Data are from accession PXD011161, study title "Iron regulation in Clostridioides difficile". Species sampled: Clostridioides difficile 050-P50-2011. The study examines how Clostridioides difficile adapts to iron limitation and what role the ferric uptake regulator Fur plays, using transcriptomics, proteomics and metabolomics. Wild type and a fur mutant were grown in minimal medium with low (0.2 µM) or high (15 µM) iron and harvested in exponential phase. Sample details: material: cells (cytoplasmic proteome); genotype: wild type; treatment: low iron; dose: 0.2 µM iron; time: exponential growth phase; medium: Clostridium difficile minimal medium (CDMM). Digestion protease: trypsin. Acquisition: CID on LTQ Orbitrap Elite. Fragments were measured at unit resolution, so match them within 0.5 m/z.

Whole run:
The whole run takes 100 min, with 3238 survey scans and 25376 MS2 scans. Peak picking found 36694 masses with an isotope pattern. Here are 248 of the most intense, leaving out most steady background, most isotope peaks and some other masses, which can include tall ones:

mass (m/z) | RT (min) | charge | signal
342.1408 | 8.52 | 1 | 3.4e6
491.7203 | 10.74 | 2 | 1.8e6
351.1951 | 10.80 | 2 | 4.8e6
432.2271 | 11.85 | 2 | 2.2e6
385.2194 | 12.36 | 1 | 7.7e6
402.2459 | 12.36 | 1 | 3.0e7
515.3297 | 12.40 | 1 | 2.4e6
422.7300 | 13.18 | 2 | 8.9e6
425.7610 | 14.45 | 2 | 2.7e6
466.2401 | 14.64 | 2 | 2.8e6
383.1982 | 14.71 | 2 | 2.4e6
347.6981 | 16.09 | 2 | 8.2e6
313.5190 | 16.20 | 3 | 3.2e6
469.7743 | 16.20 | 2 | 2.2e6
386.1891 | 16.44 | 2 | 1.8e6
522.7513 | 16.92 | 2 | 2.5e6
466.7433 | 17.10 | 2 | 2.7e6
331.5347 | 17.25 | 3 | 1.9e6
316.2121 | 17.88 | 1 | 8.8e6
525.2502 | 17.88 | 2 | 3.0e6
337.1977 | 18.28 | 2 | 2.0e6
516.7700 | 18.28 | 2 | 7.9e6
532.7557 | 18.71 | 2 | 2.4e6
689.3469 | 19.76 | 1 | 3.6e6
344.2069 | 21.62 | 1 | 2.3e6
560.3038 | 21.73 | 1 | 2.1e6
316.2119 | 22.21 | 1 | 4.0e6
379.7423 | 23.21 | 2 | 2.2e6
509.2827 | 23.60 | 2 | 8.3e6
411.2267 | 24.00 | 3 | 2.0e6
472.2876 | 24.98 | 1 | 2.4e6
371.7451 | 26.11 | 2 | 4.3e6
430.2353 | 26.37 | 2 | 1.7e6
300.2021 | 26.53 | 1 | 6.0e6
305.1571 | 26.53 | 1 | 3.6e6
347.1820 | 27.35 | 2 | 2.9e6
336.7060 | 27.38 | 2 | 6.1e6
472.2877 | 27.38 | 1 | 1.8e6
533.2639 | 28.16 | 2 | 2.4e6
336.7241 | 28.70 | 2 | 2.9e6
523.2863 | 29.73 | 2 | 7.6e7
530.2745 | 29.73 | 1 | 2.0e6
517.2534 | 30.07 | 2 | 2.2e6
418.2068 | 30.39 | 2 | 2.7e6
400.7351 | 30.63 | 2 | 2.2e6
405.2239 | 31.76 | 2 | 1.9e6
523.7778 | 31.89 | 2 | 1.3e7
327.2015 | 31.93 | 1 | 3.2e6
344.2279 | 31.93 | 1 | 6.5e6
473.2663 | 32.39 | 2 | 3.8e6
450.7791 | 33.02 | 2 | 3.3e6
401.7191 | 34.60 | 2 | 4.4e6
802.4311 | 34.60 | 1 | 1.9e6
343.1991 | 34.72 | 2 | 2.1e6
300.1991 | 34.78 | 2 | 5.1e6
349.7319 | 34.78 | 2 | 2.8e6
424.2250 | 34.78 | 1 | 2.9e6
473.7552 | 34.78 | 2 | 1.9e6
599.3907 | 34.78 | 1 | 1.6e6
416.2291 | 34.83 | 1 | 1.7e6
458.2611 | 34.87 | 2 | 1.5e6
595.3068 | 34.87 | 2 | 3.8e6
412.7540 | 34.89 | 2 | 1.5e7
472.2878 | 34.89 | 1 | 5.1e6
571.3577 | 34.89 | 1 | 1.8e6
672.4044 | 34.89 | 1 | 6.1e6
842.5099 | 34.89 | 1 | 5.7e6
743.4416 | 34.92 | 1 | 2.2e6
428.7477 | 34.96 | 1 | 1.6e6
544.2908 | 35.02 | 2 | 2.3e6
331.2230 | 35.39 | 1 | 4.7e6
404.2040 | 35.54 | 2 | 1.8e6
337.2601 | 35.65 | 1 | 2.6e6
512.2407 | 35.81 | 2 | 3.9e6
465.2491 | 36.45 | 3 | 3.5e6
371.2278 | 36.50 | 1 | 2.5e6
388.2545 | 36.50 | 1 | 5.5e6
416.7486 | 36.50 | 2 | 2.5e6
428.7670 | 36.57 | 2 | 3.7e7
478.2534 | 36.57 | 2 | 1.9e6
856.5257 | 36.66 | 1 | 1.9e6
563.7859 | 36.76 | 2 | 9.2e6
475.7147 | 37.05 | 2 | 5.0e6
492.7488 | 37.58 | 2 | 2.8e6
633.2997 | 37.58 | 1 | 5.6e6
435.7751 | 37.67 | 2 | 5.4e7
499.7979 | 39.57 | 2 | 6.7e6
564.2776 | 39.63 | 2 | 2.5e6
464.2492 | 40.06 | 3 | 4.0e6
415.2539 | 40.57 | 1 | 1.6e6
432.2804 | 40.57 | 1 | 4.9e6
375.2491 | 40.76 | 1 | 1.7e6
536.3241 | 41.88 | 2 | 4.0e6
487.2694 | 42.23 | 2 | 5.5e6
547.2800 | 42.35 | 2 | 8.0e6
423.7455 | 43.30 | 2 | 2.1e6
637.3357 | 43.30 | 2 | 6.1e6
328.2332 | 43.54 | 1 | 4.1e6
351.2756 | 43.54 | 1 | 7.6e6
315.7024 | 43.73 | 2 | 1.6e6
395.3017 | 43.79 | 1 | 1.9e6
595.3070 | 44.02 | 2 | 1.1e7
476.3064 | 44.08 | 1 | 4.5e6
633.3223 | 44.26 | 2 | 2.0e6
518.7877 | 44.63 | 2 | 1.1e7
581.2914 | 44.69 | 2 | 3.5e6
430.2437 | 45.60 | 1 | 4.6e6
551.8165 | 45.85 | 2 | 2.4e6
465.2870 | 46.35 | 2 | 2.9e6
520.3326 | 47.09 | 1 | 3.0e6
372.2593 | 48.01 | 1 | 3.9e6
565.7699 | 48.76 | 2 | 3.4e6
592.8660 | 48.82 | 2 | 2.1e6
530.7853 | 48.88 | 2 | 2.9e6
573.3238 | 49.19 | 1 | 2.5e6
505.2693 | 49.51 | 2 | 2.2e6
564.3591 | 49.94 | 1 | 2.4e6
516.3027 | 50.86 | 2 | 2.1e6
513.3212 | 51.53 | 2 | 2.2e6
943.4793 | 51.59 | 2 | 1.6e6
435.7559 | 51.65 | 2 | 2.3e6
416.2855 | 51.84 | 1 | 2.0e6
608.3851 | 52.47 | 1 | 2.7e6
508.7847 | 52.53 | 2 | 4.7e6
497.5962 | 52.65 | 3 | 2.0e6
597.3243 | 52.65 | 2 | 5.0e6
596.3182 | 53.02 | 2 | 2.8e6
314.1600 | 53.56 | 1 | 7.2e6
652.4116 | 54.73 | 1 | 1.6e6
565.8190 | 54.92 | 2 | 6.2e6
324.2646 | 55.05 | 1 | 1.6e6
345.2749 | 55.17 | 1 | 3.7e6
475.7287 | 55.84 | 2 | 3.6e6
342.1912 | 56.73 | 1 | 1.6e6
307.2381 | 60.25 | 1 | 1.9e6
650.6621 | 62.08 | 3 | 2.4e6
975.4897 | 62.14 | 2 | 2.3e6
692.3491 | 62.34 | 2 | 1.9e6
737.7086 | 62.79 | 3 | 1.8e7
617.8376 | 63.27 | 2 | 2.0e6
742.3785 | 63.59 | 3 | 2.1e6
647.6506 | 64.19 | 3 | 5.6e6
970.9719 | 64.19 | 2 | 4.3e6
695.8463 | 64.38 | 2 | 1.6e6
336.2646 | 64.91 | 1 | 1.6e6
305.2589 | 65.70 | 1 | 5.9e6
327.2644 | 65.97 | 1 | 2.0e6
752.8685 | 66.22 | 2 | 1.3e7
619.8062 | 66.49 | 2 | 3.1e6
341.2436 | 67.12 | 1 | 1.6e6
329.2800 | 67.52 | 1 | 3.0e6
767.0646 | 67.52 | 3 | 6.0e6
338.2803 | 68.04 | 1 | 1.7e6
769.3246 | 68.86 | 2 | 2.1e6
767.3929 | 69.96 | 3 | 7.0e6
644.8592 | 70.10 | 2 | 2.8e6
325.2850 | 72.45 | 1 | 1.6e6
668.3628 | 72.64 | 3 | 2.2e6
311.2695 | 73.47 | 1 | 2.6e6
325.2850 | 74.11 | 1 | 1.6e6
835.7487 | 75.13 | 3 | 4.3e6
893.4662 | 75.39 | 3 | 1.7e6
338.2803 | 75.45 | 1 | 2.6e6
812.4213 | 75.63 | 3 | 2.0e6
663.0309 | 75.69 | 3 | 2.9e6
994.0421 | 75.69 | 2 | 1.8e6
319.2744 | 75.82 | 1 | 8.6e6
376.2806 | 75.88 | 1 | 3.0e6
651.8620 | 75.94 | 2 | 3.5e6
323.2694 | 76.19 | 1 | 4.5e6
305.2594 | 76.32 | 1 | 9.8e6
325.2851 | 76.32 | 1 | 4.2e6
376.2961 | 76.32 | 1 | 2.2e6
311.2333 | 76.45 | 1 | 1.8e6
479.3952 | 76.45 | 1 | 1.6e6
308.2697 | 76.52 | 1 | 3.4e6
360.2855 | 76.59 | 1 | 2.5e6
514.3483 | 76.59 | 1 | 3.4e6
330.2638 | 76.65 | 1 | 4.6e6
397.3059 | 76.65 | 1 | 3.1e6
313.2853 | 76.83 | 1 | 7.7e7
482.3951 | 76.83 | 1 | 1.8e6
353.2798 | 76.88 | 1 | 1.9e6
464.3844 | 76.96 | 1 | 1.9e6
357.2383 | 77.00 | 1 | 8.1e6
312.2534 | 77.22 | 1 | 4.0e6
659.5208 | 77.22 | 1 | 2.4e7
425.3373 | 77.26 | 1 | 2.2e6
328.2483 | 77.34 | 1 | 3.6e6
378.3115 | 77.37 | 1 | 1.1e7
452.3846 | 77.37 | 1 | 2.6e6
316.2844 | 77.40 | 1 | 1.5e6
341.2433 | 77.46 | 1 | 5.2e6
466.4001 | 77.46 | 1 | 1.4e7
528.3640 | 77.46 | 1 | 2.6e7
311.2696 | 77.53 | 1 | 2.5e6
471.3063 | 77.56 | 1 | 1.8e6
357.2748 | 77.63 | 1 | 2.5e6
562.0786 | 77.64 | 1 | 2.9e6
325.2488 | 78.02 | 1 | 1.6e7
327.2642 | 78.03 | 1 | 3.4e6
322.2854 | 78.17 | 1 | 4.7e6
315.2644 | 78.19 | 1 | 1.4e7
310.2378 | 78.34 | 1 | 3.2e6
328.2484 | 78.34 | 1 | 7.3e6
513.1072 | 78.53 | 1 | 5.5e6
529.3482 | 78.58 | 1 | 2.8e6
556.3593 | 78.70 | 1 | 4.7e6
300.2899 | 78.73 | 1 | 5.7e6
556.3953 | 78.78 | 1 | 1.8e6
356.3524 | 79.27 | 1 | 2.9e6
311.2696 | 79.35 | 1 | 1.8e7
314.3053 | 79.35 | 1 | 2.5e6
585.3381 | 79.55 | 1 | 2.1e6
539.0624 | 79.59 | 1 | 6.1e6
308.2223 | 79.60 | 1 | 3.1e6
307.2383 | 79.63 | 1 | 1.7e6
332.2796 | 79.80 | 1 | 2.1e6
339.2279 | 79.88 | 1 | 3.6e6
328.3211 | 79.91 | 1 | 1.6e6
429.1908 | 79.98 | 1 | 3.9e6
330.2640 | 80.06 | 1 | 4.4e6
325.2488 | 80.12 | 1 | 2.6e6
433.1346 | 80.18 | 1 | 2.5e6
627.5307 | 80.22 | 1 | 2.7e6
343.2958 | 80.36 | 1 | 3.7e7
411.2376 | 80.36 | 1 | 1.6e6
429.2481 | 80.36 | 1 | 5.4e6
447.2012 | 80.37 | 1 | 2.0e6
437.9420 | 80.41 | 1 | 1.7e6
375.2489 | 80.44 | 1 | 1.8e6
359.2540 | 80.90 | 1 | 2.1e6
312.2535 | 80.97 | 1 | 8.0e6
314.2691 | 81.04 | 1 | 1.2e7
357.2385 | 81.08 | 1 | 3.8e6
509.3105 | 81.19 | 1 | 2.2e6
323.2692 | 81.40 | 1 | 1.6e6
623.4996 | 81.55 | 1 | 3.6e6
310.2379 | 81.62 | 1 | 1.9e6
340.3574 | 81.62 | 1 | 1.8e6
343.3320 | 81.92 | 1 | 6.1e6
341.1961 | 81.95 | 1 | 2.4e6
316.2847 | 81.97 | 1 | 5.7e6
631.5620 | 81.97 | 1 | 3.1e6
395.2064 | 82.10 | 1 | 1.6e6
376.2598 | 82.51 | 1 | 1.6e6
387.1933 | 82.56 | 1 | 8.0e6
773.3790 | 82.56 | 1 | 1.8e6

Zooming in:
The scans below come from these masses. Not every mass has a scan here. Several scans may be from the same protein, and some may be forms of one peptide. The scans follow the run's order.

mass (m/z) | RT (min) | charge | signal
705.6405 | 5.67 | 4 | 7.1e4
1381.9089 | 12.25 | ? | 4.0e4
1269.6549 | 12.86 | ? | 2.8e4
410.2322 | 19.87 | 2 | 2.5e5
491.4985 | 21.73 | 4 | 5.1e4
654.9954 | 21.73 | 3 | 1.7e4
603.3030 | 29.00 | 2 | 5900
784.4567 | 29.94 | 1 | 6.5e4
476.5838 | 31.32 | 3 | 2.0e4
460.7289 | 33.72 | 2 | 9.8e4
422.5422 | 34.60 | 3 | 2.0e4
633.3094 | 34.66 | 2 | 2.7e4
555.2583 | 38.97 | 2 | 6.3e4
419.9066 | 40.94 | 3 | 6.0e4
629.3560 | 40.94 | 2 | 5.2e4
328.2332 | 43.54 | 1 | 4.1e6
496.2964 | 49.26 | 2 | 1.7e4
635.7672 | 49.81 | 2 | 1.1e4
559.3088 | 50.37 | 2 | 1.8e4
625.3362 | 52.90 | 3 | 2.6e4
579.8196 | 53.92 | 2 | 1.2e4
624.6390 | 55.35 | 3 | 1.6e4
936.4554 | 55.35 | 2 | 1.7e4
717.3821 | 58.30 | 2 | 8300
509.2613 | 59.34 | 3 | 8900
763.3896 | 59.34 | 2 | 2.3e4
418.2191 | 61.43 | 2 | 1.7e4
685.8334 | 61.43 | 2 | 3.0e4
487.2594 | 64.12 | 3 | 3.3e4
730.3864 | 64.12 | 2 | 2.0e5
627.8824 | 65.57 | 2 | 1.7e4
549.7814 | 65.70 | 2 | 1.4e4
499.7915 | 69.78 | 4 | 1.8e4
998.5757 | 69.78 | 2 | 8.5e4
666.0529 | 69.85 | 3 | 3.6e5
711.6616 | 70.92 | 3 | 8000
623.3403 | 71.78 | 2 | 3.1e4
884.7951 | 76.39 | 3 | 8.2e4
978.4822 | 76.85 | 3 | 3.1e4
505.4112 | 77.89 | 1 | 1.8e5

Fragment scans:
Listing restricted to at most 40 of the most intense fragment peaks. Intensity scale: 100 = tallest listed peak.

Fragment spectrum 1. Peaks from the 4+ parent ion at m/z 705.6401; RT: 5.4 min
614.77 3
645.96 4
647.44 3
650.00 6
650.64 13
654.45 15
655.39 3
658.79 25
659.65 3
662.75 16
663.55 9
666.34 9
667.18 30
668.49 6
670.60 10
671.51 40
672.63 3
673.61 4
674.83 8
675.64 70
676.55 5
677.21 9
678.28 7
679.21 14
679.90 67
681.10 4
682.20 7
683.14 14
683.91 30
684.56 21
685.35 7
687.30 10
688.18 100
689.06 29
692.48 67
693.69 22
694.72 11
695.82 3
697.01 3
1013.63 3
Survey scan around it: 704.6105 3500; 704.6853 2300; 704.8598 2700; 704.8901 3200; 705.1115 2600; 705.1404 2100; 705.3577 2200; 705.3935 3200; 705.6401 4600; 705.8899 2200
Annotated peaks: no ion series assigned
Peptide call: no peptide assigned

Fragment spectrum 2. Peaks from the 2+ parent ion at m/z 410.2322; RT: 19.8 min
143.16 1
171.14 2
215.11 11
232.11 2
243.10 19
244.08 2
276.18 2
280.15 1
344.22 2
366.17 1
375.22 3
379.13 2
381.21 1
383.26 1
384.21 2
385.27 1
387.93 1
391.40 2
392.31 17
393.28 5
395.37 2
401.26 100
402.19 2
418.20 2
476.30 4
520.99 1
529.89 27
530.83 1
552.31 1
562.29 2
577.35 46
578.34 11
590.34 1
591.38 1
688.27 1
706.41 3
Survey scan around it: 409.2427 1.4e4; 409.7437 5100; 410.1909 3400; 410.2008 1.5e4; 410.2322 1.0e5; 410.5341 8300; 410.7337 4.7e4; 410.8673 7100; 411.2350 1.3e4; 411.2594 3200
Annotated peaks: 276.18 [y2 +TR] | 375.22 [y3 +V] | 476.30 [y4 +T] | 577.35 [y5 +T] | 706.41 [y6 +E] | 243.10 [b2 +IE] | 344.22 [b3 +T] | 215.11 [a2] | 401.26 [parent-18^2] | 578.34 [y5 13C]
Peptide call: IETTVTR
Probability: 99%
Protein: Large ribosomal subunit protein bL17 (rplQ, Q18CI8)

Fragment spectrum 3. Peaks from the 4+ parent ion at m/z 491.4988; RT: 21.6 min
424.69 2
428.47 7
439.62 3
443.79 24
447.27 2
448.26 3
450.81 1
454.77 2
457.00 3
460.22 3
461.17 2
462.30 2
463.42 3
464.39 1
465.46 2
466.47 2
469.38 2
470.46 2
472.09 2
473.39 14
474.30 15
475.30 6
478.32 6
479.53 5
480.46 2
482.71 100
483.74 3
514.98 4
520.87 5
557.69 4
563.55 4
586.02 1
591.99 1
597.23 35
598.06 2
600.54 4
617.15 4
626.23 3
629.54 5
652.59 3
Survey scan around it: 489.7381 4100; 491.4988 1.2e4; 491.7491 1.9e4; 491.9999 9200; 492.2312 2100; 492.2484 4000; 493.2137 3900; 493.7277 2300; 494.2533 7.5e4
Annotated peaks: 597.23 [y15^3]
Peptide call: SSTQQQANNKLTEEEKK
Probability: 98%
Protein: Sporulation protein (CD630_27170, Q183F0)

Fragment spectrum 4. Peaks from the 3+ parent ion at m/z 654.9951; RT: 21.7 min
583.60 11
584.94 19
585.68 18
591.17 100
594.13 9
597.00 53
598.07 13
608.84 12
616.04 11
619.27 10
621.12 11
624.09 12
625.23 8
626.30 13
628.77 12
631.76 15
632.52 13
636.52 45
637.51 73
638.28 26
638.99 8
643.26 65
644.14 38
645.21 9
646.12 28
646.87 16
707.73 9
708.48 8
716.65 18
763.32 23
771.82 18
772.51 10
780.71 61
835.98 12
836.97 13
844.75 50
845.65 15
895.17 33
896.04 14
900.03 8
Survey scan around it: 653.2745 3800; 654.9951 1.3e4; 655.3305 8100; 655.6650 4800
Annotated peaks: 763.32 [y6] | 716.65 [y12^2] | 895.17 [y15^2 +TQQ] | 597.00 [y15^3] | 900.03 [b16-18^2] | 780.71 [y13^2 or b14^2] | 844.75 [y14^2 or b15^2]
Peptide call: SSTQQQANNKLTEEEKK
Probability: 90%
Protein: Sporulation protein (CD630_27170, Q183F0)

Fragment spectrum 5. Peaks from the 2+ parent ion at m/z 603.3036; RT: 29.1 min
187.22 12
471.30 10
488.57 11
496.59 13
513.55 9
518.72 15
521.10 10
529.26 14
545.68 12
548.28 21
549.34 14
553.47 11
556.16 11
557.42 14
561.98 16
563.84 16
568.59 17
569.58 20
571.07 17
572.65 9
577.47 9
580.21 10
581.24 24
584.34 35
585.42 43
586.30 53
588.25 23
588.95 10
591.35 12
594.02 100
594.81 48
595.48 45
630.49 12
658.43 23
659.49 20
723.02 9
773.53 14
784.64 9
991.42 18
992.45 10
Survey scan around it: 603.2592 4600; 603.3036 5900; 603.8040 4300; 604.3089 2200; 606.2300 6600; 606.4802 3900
Annotated peaks: 658.43 [y7] | 773.53 [y8 +D] | 548.28 [b4] | 471.30 [y5-17] | 594.02 [parent-18^2]
Peptide call: RFEDAVAAGNR
Probability: 30%
Protein: Small ribosomal subunit protein bS20 (rpsT, Q182G1), if the peptide is right

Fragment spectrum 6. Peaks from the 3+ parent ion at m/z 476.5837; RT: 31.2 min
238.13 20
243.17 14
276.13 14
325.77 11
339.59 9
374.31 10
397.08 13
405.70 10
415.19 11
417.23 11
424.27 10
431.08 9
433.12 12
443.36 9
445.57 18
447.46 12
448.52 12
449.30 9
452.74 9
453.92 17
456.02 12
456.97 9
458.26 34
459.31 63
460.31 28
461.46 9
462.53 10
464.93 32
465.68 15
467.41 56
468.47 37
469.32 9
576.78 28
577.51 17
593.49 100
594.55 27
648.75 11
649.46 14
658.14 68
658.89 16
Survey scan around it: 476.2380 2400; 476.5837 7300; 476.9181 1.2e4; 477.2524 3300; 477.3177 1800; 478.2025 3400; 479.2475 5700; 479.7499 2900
Annotated peaks: 276.13 [y2 +EK] | 424.27 [y7^2] | 593.49 [y10^2 +KPI] | 658.14 [y11^2 +E] | 243.17 [b2 +IE] | 405.70 [b7^2] | 576.78 [b10^2 +NLD]
Peptide call: IEKPIN[+0.9840]NNLDEK
Probability: 40%
Other contenders: IEKPINN[+0.9840]NLDEK, 40%; IEKPINNN[+0.9840]LDEK, 10%
Same sequence; the site is what is uncertain.
Protein: Sporulation protein (CD630_27170, Q183F0)

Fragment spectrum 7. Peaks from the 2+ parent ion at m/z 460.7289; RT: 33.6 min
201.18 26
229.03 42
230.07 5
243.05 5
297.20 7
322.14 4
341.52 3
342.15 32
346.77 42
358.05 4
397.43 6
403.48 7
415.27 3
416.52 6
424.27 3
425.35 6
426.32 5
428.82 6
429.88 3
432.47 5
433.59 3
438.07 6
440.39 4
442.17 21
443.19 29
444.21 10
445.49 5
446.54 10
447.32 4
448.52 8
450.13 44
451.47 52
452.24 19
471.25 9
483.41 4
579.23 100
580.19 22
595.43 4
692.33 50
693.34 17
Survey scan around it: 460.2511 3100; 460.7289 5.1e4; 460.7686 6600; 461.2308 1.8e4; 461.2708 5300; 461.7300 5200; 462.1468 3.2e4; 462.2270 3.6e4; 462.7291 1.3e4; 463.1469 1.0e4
Annotated peaks: 322.14 [y2 +M[+15.9949]R] | 450.13 [y4 +GA] | 579.23 [y5 +E] | 692.33 [y6 +I] | 346.77 [y6^2] | 229.03 [b2 +DL] | 342.15 [b3 +I] | 471.25 [b4 +E] | 201.18 [a2] | 443.19 [a4] | 451.47 [parent-18^2] | 580.19 [y5 13C] | 693.34 [y6 13C]
Peptide call: DLIEGAM[+15.9949]R
Probability: 99%
Protein: Sporulation protein (CD630_27170, Q183F0)

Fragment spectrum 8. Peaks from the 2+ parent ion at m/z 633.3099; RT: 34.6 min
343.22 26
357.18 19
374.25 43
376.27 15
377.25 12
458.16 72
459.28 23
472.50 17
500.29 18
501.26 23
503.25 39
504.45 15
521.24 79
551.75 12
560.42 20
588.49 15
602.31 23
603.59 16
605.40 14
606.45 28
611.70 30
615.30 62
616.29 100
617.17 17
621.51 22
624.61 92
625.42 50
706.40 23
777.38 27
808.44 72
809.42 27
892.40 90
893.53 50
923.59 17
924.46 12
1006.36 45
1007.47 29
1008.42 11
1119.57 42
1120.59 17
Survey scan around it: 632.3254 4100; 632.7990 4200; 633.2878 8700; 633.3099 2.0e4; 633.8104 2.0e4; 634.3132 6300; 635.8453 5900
Annotated peaks: 374.25 [y3 +NLK] | 560.42 [y5 +AD] | 808.44 [y7 +FT] | 923.59 [y8 +D] | 343.22 [b3 +RAD] | 458.16 [b4 +D] | 605.40 [b5 +F] | 706.40 [b6 +T] | 777.38 [b7 +A] | 892.40 [b8 +D] | 1006.36 [b9 +N] | 1119.57 [b10 +L] | 357.18 [y3-17] | 624.61 [parent-18^2] | 459.28 [b4 13C] | 809.42 [y7 13C] | 893.53 [b8 13C] | 924.46 [y8 13C] | 1007.47 [b9 13C] | 1120.59 [b10 13C]
Peptide call: RADDFTADNLK
Probability: 99%
Protein: Flagellar protein FliL (fliL, A0AB74R2K3)

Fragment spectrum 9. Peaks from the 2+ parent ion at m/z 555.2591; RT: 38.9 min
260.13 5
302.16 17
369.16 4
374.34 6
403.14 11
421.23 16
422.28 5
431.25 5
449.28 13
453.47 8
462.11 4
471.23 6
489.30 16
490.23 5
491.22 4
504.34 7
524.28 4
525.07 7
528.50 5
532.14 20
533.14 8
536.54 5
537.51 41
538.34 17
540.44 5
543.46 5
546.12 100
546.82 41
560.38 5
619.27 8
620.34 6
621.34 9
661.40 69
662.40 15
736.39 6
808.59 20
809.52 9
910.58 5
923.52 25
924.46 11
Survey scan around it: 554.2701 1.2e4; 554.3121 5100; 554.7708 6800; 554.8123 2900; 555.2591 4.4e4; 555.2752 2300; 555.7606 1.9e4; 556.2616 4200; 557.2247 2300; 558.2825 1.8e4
Against scan 8, the neutral mass is about 156.10 Da lighter. The peaks in common include that scan's y3, y5, y7 and y8. Shifted by that mass: that scan's b4 to 302.16 (b3 here), b5 to 449.28 (b4 here), b7 to 621.34 (b6 here), b8 to 736.39 (b7 here).
Annotated peaks: 260.13 [y2 +LK] | 374.34 [y3 +N] | 489.30 [y4 +D] | 560.38 [y5 +A] | 661.40 [y6 +T] | 808.59 [y7 +F] | 923.52 [y8 +D] | 302.16 [b3 +ADD] | 449.28 [b4 +F] | 621.34 [b6 +TA] | 736.39 [b7 +D] | 453.47 [y8-18^2] | 431.25 [b4-18] | 421.23 [a4] | 546.12 [parent-18^2] | 490.23 [y4 13C] | 662.40 [y6 13C] | 809.52 [y7 13C] | 924.46 [y8 13C]
Peptide call: ADDFTADNLK
Probability: 99%
Protein: Flagellar protein FliL (fliL, A0AB74R2K3)

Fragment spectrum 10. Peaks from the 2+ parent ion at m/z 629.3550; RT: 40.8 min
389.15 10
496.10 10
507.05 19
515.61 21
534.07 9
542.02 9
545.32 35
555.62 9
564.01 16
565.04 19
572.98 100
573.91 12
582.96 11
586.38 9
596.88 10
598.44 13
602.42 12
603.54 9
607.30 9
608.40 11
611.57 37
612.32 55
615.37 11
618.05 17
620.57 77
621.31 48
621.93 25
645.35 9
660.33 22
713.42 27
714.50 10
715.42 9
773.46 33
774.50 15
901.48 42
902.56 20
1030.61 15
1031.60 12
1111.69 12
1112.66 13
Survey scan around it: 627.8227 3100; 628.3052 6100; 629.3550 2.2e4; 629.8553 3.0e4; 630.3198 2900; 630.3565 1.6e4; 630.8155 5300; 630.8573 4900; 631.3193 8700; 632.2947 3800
Annotated peaks: 389.15 [y3 +LEK] | 545.32 [y5 +GV] | 660.33 [y6 +D] | 773.46 [y7 +L] | 901.48 [y8 +K] | 1030.61 [y9 +E] | 572.98 [y10^2 +N] | 598.44 [b5] | 713.42 [b6 +D] | 1111.69 [b10] | 620.57 [parent-18^2] | 621.31 [parent-17^2] | 714.50 [b6 13C] | 774.50 [y7 13C] | 902.56 [y8 13C] | 1031.60 [y9 13C]
Peptide call: INEKLDGVLEK
Probability: 99%
Protein: Sporulation protein (CD630_27170, Q183F0)

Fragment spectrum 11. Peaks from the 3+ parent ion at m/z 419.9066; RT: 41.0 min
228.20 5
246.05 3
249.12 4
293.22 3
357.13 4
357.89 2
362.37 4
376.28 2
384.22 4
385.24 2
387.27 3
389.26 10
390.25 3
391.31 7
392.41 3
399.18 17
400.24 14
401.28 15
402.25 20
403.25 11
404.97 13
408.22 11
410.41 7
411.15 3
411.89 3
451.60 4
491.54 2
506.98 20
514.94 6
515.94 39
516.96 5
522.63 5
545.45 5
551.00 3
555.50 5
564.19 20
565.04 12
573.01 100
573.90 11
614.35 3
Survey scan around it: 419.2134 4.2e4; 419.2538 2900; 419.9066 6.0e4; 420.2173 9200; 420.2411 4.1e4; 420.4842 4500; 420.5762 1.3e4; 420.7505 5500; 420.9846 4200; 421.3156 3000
The same neutral mass as scan 10, in a different charge state and at about the same time. Shared peaks include scan 10's y3, y5 and y10^2.
Annotated peaks: 389.26 [y3 +LEK] | 545.45 [y5 +GV] | 387.27 [y7^2 +LD] | 515.94 [y9^2 +EK] | 573.01 [y10^2 +N] | 228.20 [b2 +IN] | 506.98 [y9-18^2] | 390.25 [y3 13C]
Peptide call: INEKLDGVLEK
Probability: 99%
Protein: Sporulation protein (CD630_27170, Q183F0)

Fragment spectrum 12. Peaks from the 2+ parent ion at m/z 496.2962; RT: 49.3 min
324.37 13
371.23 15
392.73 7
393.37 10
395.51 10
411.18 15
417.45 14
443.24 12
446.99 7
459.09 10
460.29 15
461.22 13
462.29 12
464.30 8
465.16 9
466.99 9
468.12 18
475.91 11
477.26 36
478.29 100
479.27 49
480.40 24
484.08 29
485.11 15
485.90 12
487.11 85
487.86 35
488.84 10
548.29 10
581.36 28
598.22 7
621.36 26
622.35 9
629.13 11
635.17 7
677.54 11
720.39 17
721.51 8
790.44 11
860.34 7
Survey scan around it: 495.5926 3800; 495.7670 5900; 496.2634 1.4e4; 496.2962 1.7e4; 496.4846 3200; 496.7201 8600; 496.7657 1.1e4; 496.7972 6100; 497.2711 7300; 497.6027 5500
Annotated peaks: 621.36 [y5] | 720.39 [y6 +V] | 417.45 [y7^2 +L] | 371.23 [b4] | 487.11 [parent-18^2] | 622.35 [y5 13C] | 721.51 [y6 13C]
Peptide call: GTLVIM[+15.9949]LTK
Probability: 98%
Protein: ABC transporter permease (KRM00_000294, A0A9Q9QRA1)

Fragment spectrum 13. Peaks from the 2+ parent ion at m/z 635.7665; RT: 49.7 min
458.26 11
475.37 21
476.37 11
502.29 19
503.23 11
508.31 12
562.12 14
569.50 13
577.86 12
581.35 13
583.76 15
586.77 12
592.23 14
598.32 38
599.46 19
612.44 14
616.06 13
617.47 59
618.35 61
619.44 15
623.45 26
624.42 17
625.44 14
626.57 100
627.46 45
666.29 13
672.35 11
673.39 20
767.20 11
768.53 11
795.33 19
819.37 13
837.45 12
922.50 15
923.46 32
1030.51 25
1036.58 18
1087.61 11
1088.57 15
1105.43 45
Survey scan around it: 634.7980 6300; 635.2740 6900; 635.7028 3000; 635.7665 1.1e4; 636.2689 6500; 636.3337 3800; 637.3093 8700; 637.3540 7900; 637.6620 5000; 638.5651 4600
Annotated peaks: no ion series assigned
Peptide call: no peptide assigned

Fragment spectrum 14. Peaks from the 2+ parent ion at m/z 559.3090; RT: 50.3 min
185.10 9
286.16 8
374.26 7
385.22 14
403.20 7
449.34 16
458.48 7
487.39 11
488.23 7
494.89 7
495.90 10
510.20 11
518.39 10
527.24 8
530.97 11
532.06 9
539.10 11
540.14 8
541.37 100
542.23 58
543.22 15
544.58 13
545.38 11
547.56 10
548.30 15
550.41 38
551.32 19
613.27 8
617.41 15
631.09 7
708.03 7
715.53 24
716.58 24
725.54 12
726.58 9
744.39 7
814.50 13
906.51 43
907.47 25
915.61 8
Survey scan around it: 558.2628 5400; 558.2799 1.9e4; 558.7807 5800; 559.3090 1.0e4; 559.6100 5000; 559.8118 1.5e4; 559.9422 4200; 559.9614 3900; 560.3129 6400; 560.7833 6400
Annotated peaks: 374.26 [y3 +INK] | 487.39 [y4 +I] | 715.53 [y6 +DI] | 814.50 [y7 +V] | 915.61 [y8 +T] | 458.48 [y8^2] | 403.20 [b4] | 518.39 [b5 +D] | 744.39 [b7 +II] | 185.10 [b2-18] | 286.16 [b3-18] | 385.22 [b4-18] | 613.27 [b6-18] | 550.41 [parent-18^2]
Peptide call: DSTVDIIINK
Probability: 99%
Protein: Peptidoglycan-N-acetylglucosamine deacetylase (pgdA_3, A0A6N2Y640)

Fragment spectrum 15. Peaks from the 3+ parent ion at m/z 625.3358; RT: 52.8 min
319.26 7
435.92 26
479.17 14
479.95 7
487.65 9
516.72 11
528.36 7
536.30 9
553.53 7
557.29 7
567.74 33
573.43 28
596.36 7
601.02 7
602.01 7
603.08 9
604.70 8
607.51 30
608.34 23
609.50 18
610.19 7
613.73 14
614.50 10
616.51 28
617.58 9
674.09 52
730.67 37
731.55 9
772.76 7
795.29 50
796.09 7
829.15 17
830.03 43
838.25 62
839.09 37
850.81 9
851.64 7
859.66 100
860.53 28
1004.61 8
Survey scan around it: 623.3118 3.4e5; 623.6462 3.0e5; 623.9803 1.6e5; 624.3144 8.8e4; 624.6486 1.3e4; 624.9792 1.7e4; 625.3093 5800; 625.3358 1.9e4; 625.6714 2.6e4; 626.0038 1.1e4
Annotated peaks: 557.29 [y5] | 435.92 [y8^2 +GQK] | 479.17 [y9^2 +S] | 536.30 [y10^2 +I] | 674.09 [y12^2 +EM[+15.9949]] | 730.67 [y13^2 +L] | 487.65 [y13^3] | 795.29 [y14^2 +E] | 859.66 [y15^2 +E] | 573.43 [y15^3] | 528.36 [b5] | 1004.61 [b9]
Peptide call: GVEELEM[+15.9949]ISGQKPVITK
Probability: 99%
Protein: Large ribosomal subunit protein uL5 (rplE, A0A031WBT3)

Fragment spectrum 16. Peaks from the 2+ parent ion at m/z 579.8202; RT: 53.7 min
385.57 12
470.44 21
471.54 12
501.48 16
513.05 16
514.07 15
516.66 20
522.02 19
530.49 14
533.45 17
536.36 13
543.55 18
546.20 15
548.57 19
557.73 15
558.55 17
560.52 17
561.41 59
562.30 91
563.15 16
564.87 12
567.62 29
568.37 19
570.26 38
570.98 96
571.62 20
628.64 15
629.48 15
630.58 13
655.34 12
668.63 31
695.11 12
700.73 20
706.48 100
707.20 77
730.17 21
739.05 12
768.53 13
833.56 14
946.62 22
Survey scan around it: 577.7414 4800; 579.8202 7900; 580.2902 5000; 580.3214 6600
Annotated peaks: 833.56 [y8] | 946.62 [y9 +I] | 628.64 [b6] | 570.98 [parent-18^2]
Peptide call: IVINMGIGDAR
Probability: 90%
Protein: Large ribosomal subunit protein uL5 (rplE, A0A031WBT3)

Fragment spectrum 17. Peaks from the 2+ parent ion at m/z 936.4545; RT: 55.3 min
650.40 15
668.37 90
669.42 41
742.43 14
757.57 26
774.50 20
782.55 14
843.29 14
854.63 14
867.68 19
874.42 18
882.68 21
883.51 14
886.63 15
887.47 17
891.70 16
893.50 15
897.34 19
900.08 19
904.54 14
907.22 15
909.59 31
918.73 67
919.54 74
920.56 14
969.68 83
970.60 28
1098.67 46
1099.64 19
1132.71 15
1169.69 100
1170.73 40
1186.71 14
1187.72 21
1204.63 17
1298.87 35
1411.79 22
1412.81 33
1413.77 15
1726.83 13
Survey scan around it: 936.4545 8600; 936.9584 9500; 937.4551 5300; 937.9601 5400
Annotated peaks: 668.37 [y5] | 882.68 [y7 +TI] | 969.68 [y8 +S] | 1098.67 [y9 +E] | 1169.69 [y10 +A] | 1411.79 [y12 +NQ] | 774.50 [b7] | 1204.63 [b11] | 650.40 [y5-18] | 757.57 [b7-17] | 1186.71 [b11-18] | 1187.72 [b11-17] | 669.42 [y5 13C] | 883.51 [y7 13C] | 970.60 [y8 13C] | 1099.64 [y9 13C] | 1170.73 [y10 13C]
Peptide call: IEAFNQAESTIYQTEK
Probability: 90%
Protein: Chaperone protein DnaK (dnaK, Q182E8)

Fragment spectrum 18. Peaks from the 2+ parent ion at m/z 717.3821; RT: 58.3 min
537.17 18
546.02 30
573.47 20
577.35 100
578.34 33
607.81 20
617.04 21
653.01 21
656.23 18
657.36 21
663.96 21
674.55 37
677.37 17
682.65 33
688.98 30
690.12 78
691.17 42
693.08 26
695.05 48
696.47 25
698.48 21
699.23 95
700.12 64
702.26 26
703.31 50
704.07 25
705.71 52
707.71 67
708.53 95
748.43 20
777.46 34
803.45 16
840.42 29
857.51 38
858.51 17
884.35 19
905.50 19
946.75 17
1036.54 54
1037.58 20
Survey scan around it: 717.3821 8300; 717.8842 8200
Annotated peaks: no ion series assigned
Peptide call: no reliable match

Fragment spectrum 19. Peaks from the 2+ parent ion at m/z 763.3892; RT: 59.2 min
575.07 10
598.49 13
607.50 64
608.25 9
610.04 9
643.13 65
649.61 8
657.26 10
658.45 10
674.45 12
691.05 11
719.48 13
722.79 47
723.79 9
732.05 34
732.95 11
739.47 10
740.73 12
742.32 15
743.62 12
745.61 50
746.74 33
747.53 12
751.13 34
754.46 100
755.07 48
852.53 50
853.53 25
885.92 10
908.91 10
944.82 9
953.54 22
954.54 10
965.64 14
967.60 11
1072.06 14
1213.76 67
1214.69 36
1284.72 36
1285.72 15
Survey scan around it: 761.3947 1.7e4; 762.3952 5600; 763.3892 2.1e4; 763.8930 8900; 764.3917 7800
Annotated peaks: 852.53 [y7] | 953.54 [y8 +T] | 1213.76 [y10 +PY] | 607.50 [y10^2] | 1284.72 [y11 +A] | 643.13 [y11^2] | 674.45 [b6] | 598.49 [y10-18^2] | 754.46 [parent-18^2] | 853.53 [y7 13C] | 954.54 [y8 13C] | 1214.69 [y10 13C] | 1285.72 [y11 13C]
Peptide call: QIAPYTPNFLM[+15.9949]SK
Probability: 99%
Protein: ABC transporter permease (KRM00_000294, A0A9Q9QRA1)

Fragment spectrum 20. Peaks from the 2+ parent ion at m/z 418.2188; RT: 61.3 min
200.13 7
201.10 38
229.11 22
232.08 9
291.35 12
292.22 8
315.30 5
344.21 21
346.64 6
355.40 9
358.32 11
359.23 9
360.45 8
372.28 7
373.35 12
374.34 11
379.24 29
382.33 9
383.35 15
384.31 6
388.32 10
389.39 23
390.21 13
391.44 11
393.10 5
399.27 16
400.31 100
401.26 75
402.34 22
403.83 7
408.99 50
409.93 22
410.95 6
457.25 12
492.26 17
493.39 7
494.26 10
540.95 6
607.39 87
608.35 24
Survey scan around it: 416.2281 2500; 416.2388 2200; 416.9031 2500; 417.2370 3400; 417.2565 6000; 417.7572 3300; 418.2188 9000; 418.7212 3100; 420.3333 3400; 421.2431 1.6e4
Annotated peaks: 232.08 [y2 +GR] | 379.24 [y3 +F] | 492.26 [y4 +L] | 607.39 [y5 +D] | 229.11 [b2 +DL] | 344.21 [b3 +D] | 457.25 [b4 +L] | 201.10 [a2] | 408.99 [parent-18^2] | 493.39 [y4 13C] | 608.35 [y5 13C]
Peptide call: DLDLFGR
Probability: 99%
Protein: Mannonate oxidoreductase (KRQ00_002711, A0A9P3YRZ2)

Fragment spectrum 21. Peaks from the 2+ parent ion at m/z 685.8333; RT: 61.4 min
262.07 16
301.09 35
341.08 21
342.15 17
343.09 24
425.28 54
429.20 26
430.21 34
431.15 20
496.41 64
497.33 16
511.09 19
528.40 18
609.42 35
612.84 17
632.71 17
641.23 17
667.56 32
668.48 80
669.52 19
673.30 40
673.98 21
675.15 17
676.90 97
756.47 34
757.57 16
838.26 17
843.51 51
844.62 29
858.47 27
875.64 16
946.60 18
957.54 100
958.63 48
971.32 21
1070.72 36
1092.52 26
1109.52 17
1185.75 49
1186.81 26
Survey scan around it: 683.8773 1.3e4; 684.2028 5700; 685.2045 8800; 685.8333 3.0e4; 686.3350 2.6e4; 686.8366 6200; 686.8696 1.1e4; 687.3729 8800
Annotated peaks: 262.07 [y2 +DK] | 425.28 [y3 +Y] | 496.41 [y4 +A] | 609.42 [y5 +L] | 756.47 [y6 +F] | 843.51 [y7 +S] | 957.54 [y8 +N] | 1070.72 [y9 +L] | 1185.75 [y10 +D] | 301.09 [b3 +AND] | 528.40 [b5 +LN] | 875.64 [b8 +SFL] | 946.60 [b9 +A] | 1109.52 [b10 +Y] | 858.47 [b8-17] | 1092.52 [b10-17] | 676.90 [parent-18^2] | 497.33 [y4 13C] | 757.57 [y6 13C] | 844.62 [y7 13C] | 958.63 [y8 13C] | 1186.81 [y10 13C]
Peptide call: ANDLNSFLAYDK
Probability: 99%
Protein: Sporulation protein (CD630_27170, Q183F0)

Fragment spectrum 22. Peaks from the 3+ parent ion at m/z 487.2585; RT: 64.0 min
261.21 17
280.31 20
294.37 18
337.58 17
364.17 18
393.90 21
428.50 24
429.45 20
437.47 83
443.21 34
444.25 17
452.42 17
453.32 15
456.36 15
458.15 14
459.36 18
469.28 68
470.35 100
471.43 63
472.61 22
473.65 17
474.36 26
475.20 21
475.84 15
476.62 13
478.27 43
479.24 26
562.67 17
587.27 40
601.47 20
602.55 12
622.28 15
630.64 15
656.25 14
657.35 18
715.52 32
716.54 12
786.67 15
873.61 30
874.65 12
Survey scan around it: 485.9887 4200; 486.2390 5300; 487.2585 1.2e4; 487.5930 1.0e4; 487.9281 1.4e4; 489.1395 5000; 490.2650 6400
Annotated peaks: 601.47 [y5] | 715.52 [y6 +N] | 786.67 [y7 +A] | 393.90 [y7^2] | 873.61 [y8 +S] | 437.47 [y8^2] | 630.64 [y12^2] | 474.36 [b5] | 587.27 [b6 +I] | 657.35 [b13^2] | 470.35 [y4-18] | 428.50 [y8-18^2] | 716.54 [y6 13C] | 874.65 [y8 13C]
Peptide call: AEGDTISANLDLLK
Probability: 90%
Protein: Dinitrogenase iron-molybdenum cofactor (BN1095_470139, A0A031WIJ0)

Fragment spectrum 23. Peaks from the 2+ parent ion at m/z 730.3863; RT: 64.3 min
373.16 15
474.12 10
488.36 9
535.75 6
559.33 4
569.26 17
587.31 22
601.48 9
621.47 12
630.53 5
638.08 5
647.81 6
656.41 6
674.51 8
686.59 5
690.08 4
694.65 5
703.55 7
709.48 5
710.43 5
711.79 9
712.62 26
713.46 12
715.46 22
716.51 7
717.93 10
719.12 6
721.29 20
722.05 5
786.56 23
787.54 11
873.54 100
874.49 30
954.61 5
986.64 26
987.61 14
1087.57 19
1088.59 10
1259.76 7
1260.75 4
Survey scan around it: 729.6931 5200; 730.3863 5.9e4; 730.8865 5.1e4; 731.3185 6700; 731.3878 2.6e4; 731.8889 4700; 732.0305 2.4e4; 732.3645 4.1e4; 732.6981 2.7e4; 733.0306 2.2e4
The same neutral mass as scan 22, at another charge and at about the same time. Shared peaks include that scan's b5, b6, y5, y6, y7, y8 and y12^2.
Annotated peaks: 488.36 [y4] | 601.48 [y5 +L] | 715.46 [y6 +N] | 786.56 [y7 +A] | 873.54 [y8 +S] | 986.64 [y9 +I] | 1259.76 [y12 +GDT] | 630.53 [y12^2] | 373.16 [b4] | 474.12 [b5 +T] | 587.31 [b6 +I] | 1087.57 [b11] | 621.47 [y12-18^2] | 569.26 [b6-18] | 656.41 [b7-18] | 954.61 [b10-18] | 559.33 [a6] | 721.29 [parent-18^2] | 716.51 [y6 13C] | 787.54 [y7 13C] | 874.49 [y8 13C] | 987.61 [y9 13C] | 1088.59 [b11 13C] | 1260.75 [y12 13C]
Peptide call: AEGDTISANLDLLK
Probability: 99%
Protein: Dinitrogenase iron-molybdenum cofactor (BN1095_470139, A0A031WIJ0)

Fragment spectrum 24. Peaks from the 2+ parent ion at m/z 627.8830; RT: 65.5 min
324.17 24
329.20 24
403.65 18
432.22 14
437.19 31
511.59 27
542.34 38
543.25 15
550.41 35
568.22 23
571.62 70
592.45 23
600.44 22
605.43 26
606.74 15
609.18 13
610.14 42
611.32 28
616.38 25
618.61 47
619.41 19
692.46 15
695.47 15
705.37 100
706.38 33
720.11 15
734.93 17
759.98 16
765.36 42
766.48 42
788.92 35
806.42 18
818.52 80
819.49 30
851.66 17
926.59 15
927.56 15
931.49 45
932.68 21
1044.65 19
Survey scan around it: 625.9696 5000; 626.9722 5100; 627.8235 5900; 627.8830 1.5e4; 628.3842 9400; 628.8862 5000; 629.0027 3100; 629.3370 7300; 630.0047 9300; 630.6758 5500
Annotated peaks: 329.20 [y3 +PGR] | 542.34 [y5 +NV] | 705.37 [y6 +Y] | 818.52 [y7 +L] | 931.49 [y8 +I] | 1044.65 [y9 +I] | 571.62 [y10^2 +P] | 324.17 [b3 +LPI] | 437.19 [b4 +I] | 550.41 [b5 +L] | 926.59 [b8 +YNV] | 695.47 [b6-18] | 618.61 [parent-18^2] | 543.25 [y5 13C] | 706.38 [y6 13C] | 819.49 [y7 13C] | 932.68 [y8 13C]
Peptide call: LPIILYNVPGR
Probability: 99%
Protein: 4-hydroxy-tetrahydrodipicolinate synthase (dapA3, Q17ZX0)

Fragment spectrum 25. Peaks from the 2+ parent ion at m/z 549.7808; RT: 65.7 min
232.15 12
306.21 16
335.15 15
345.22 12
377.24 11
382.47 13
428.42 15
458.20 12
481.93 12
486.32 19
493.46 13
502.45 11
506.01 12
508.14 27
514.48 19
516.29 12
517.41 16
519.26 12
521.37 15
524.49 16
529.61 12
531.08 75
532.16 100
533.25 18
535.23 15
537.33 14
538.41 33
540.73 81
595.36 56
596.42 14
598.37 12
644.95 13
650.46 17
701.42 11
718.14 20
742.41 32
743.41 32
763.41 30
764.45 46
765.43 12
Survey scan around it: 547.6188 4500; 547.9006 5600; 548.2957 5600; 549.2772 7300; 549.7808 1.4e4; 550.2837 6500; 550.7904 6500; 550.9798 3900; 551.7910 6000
Annotated peaks: 232.15 [y2 +GR] | 345.22 [y3 +I] | 508.14 [y4 +Y] | 595.36 [y5 +S] | 742.41 [y6 +F] | 428.42 [y7^2 +L] | 486.32 [b4-18] | 540.73 [parent-18^2] | 596.42 [y5 13C]
Peptide call: ENLFSYIGR
Probability: 90%
Protein: EAL domain-containing protein (BN1096_520035, A0A031WCT6)

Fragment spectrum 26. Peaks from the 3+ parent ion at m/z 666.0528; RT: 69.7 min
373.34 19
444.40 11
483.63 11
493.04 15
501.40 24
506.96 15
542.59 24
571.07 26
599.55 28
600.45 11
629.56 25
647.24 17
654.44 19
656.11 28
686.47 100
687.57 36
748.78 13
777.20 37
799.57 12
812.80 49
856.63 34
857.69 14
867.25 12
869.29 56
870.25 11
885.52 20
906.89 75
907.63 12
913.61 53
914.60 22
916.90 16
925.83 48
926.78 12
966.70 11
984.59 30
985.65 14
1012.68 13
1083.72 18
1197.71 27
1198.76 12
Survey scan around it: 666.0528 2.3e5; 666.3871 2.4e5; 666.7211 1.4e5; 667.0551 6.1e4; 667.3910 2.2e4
Annotated peaks: 373.34 [y3 +IIK] | 444.40 [y4 +A] | 501.40 [y5 +G] | 629.56 [y6 +Q] | 686.47 [y7 +G] | 799.57 [y8 +I] | 856.63 [y9 +G] | 913.61 [y10 +G] | 1012.68 [y11 +V] | 506.96 [y11^2] | 906.89 [y20^2] | 885.52 [b10] | 984.59 [b11 +V] | 493.04 [b11^2] | 1083.72 [b12 +V] | 542.59 [b12^2] | 571.07 [b13^2 +G] | 1197.71 [b14 +G] | 599.55 [b14^2] | 656.11 [b15^2 +I] | 777.20 [b18^2 +GQG] | 812.80 [b19^2 +A] | 869.29 [b20^2 +I] | 925.83 [b21^2 +I] | 748.78 [y16^2 or b17^2] | 687.57 [y7 13C] | 857.69 [y9 13C] | 914.60 [y10 13C] | 985.65 [b11 13C] | 1198.76 [b14 13C]
Peptide call: ALSGTAVDAVVVGGIGQGAIIK
Probability: 99%
Protein: Dinitrogenase iron-molybdenum cofactor (BN1095_470139, A0A031WIJ0)

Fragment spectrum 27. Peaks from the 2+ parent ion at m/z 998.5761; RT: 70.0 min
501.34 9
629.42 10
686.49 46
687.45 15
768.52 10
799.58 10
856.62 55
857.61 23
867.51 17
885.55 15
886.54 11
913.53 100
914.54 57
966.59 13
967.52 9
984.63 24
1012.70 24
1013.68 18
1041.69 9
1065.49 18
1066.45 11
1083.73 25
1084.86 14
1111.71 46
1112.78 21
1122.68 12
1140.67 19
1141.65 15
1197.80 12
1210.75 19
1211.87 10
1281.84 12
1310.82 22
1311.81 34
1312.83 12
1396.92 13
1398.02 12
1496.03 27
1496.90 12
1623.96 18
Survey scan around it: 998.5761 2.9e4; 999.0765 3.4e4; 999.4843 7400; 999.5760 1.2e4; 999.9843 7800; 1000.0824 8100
The same neutral mass as scan 26, in a different charge state and at about the same time. The peaks in common include that scan's b12, b14, y6, y7, y8, y9, y10 and y11.
Annotated peaks: 629.42 [y6] | 686.49 [y7 +G] | 799.58 [y8 +I] | 856.62 [y9 +G] | 913.53 [y10 +G] | 1012.70 [y11 +V] | 1111.71 [y12 +V] | 1210.75 [y13 +V] | 1281.84 [y14 +A] | 1396.92 [y15 +D] | 1496.03 [y16 +V] | 885.55 [b10] | 984.63 [b11 +V] | 1083.73 [b12 +V] | 1140.67 [b13 +G] | 1197.80 [b14 +G] | 1310.82 [b15 +I] | 1623.96 [b19] | 768.52 [b9-18] | 867.51 [b10-18] | 966.59 [b11-18] | 1122.68 [b13-18] | 501.34 [b6 or y5] | 857.61 [y9 13C] | 914.54 [y10 13C] | 967.52 [b11-18 13C] | 1013.68 [y11 13C] | 1084.86 [b12 13C] | 1112.78 [y12 13C] | 1141.65 [b13 13C] | 1211.87 [y13 13C] | 1398.02 [y15 13C] | 1496.90 [y16 13C]
Peptide call: ALSGTAVDAVVVGGIGQGAIIK
Probability: 99%
Protein: Dinitrogenase iron-molybdenum cofactor (BN1095_470139, A0A031WIJ0)

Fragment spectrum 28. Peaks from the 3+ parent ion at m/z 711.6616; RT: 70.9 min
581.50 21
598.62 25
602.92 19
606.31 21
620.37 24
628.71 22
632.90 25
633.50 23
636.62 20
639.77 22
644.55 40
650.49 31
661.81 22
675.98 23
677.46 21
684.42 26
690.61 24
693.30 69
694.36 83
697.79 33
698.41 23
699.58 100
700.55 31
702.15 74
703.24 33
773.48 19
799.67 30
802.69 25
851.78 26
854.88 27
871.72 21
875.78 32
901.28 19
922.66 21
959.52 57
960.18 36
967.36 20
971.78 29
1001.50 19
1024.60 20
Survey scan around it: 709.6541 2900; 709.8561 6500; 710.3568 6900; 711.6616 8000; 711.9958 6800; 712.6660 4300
Annotated peaks: 922.66 [y8] | 650.49 [y11^2 +LYT] | 854.88 [b15^2] | 632.90 [b11-18^2] | 606.31 [b10^2 or y5-17] | 698.41 [b12^2 or y12-18^2]
Peptide call: AEDM[+15.9949]QENLYTAIDVVYDK
Probability: 60%
Protein: Ribosome hibernation promoting factor (hpf, A0AB74R2X6), if the peptide is right

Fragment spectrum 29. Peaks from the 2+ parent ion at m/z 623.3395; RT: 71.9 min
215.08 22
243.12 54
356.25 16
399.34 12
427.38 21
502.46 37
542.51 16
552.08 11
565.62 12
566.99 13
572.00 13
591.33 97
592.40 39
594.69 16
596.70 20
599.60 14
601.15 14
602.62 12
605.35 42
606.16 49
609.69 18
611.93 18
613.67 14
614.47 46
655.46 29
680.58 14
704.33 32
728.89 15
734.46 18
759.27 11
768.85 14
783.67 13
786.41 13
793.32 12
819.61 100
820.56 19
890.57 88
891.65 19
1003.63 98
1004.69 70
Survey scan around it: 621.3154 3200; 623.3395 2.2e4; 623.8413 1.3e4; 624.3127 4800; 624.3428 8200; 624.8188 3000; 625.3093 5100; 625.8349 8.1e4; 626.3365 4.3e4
Annotated peaks: 591.33 [y5] | 704.33 [y6 +I] | 819.61 [y7 +D] | 890.57 [y8 +A] | 1003.63 [y9 +L] | 502.46 [y9^2] | 566.99 [y10^2 +E] | 243.12 [b2 +LE] | 356.25 [b3 +L] | 427.38 [b4 +A] | 542.51 [b5 +D] | 655.46 [b6 +I] | 734.46 [b7-18] | 215.08 [a2] | 399.34 [a4] | 614.47 [parent-18^2] | 592.40 [y5 13C] | 820.56 [y7 13C] | 891.65 [y8 13C] | 1004.69 [y9 13C]
Peptide call: LELADIPEAFK
Probability: 99%
Protein: Ion-translocating oxidoreductase complex subunit A (rsxA, A0A031WIA2)

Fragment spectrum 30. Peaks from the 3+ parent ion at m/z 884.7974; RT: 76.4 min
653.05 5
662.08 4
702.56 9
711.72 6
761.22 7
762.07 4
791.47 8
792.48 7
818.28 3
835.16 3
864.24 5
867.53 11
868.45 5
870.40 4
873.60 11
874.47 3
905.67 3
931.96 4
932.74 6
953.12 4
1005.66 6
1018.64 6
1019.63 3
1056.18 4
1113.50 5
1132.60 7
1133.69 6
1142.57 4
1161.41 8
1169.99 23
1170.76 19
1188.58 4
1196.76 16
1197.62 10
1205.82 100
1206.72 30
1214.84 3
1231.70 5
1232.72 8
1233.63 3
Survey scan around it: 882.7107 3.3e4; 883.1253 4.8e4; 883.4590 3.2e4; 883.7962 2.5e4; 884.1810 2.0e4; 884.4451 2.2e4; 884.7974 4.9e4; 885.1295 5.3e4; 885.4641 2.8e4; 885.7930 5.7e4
Annotated peaks: 791.47 [y7] | 1018.64 [y9 +NL] | 1132.60 [y10 +N] | 1231.70 [y11 +V] | 662.08 [b11^2] | 1169.99 [b20^2] | 702.56 [b12-18^2] | 1019.63 [y9 13C] | 1133.69 [y10 13C]
Peptide call: RQVLAYVM[+15.9949]DETVVNNLFTDLAPK
Probability: 90%
Protein: Large ribosomal subunit protein bL17 (rplQ, Q18CI8)

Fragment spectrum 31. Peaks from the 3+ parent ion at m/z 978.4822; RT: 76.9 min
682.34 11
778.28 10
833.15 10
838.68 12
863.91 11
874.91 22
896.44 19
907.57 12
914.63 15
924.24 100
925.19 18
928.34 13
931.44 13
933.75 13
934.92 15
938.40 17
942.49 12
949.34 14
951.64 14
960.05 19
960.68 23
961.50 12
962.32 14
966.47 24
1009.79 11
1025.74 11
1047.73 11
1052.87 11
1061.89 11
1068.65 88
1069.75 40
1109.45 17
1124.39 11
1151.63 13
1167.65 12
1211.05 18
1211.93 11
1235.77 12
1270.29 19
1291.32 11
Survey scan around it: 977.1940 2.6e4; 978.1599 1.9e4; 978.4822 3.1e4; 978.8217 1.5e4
Annotated peaks: 1068.65 [y9] | 1167.65 [y10 +V] | 951.64 [b9] | 1151.63 [b11 +TV] | 833.15 [b16^2] | 924.24 [b18-18^2] | 1069.75 [y9 13C]
Peptide call: SDAESYLGQTVTEAVITVPAYFTDAQR selected as M+1
Probability: 60%
Protein: Chaperone protein DnaK (dnaK, Q182E8), if the peptide is right

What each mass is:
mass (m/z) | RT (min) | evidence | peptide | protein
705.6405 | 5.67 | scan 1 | unknown | -
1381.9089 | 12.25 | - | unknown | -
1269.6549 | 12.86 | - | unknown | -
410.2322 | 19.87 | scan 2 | IETTVTR | rplQ
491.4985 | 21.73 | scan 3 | SSTQQQANNKLTEEEKK | Sporulation protein (Q183F0)
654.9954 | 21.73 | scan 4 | SSTQQQANNKLTEEEKK | Sporulation protein (Q183F0)
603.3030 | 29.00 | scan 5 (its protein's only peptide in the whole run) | RFEDAVAAGNR (only a guess) | rpsT, if the peptide is right (rests on one peptide)
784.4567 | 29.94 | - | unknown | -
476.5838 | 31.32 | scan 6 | IEKPIN[+0.9840]NNLDEK (site uncertain) | Sporulation protein (Q183F0)
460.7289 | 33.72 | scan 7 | DLIEGAM[+15.9949]R | Sporulation protein (Q183F0)
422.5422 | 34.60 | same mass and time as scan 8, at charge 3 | RADDFTADNLK | fliL
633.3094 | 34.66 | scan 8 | RADDFTADNLK | fliL
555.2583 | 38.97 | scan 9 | ADDFTADNLK | fliL
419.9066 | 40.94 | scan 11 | INEKLDGVLEK | Sporulation protein (Q183F0)
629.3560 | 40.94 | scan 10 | INEKLDGVLEK | Sporulation protein (Q183F0)
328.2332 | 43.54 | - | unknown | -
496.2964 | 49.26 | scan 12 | GTLVIM[+15.9949]LTK | ABC transporter permease (A0A9Q9QRA1)
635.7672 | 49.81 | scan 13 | unknown | -
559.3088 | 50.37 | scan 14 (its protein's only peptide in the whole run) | DSTVDIIINK | Peptidoglycan-N-acetylglucosamine deacetylase (A0A6N2Y640) (rests on one peptide)
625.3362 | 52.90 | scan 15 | GVEELEM[+15.9949]ISGQKPVITK | rplE
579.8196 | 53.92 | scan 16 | IVINMGIGDAR | rplE
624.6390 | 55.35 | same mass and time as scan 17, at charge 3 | IEAFNQAESTIYQTEK | dnaK
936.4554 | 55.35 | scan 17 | IEAFNQAESTIYQTEK | dnaK
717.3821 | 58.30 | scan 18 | unknown | -
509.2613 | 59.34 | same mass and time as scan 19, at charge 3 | QIAPYTPNFLM[+15.9949]SK | ABC transporter permease (A0A9Q9QRA1)
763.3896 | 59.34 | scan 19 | QIAPYTPNFLM[+15.9949]SK | ABC transporter permease (A0A9Q9QRA1)
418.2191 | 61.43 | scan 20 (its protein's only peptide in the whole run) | DLDLFGR | Mannonate oxidoreductase (A0A9P3YRZ2) (rests on one peptide)
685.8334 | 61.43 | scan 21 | ANDLNSFLAYDK | Sporulation protein (Q183F0)
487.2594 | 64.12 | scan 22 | AEGDTISANLDLLK | Dinitrogenase iron-molybdenum cofactor (A0A031WIJ0)
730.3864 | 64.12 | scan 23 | AEGDTISANLDLLK | Dinitrogenase iron-molybdenum cofactor (A0A031WIJ0)
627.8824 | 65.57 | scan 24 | LPIILYNVPGR | dapA3
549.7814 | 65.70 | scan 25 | ENLFSYIGR | EAL domain-containing protein (A0A031WCT6)
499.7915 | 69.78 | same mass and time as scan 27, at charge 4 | ALSGTAVDAVVVGGIGQGAIIK | Dinitrogenase iron-molybdenum cofactor (A0A031WIJ0)
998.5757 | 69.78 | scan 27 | ALSGTAVDAVVVGGIGQGAIIK | Dinitrogenase iron-molybdenum cofactor (A0A031WIJ0)
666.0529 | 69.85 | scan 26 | ALSGTAVDAVVVGGIGQGAIIK | Dinitrogenase iron-molybdenum cofactor (A0A031WIJ0)
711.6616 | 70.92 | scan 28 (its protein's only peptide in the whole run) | AEDM[+15.9949]QENLYTAIDVVYDK (uncertain) | hpf, if the peptide is right (rests on one peptide)
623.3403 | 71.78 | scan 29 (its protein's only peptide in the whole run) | LELADIPEAFK | rsxA (rests on one peptide)
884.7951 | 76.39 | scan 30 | RQVLAYVM[+15.9949]DETVVNNLFTDLAPK | rplQ
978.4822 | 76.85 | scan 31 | SDAESYLGQTVTEAVITVPAYFTDAQR selected as M+1 (uncertain) | dnaK, if the peptide is right
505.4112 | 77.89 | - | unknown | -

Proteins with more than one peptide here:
- Scans 2 and 30: 2 peptides of Large ribosomal subunit protein bL17 (rplQ, Q18CI8). These scans cover residues 31-37 and 61-83 of its 113 residues.
- Scans 3, 4, 6, 7, 10, 11 and 21: 5 peptides of Sporulation protein (CD630_27170, Q183F0). These scans cover residues 28-38, 115-126, 316-323, 528-539 and 661-677 of its 847 residues.
- Scans 8 and 9: 2 peptides of Flagellar protein FliL (fliL, A0AB74R2K3). These scans cover residues 107-117 of its 147 residues.
- Scans 12 and 19: 2 peptides of ABC transporter permease (KRM00_000294, A0A9Q9QRA1). These scans cover residues 95-103 and 199-211 of its 252 residues.
- Scans 15 and 16: 2 peptides of Large ribosomal subunit protein uL5 (rplE, A0A031WBT3). These scans cover residues 35-45 and 54-70 of its 180 residues.
- Scans 22, 23, 26 and 27: 2 peptides of Dinitrogenase iron-molybdenum cofactor (BN1095_470139, A0A031WIJ0). These scans cover residues 57-78 and 89-102 of its 123 residues.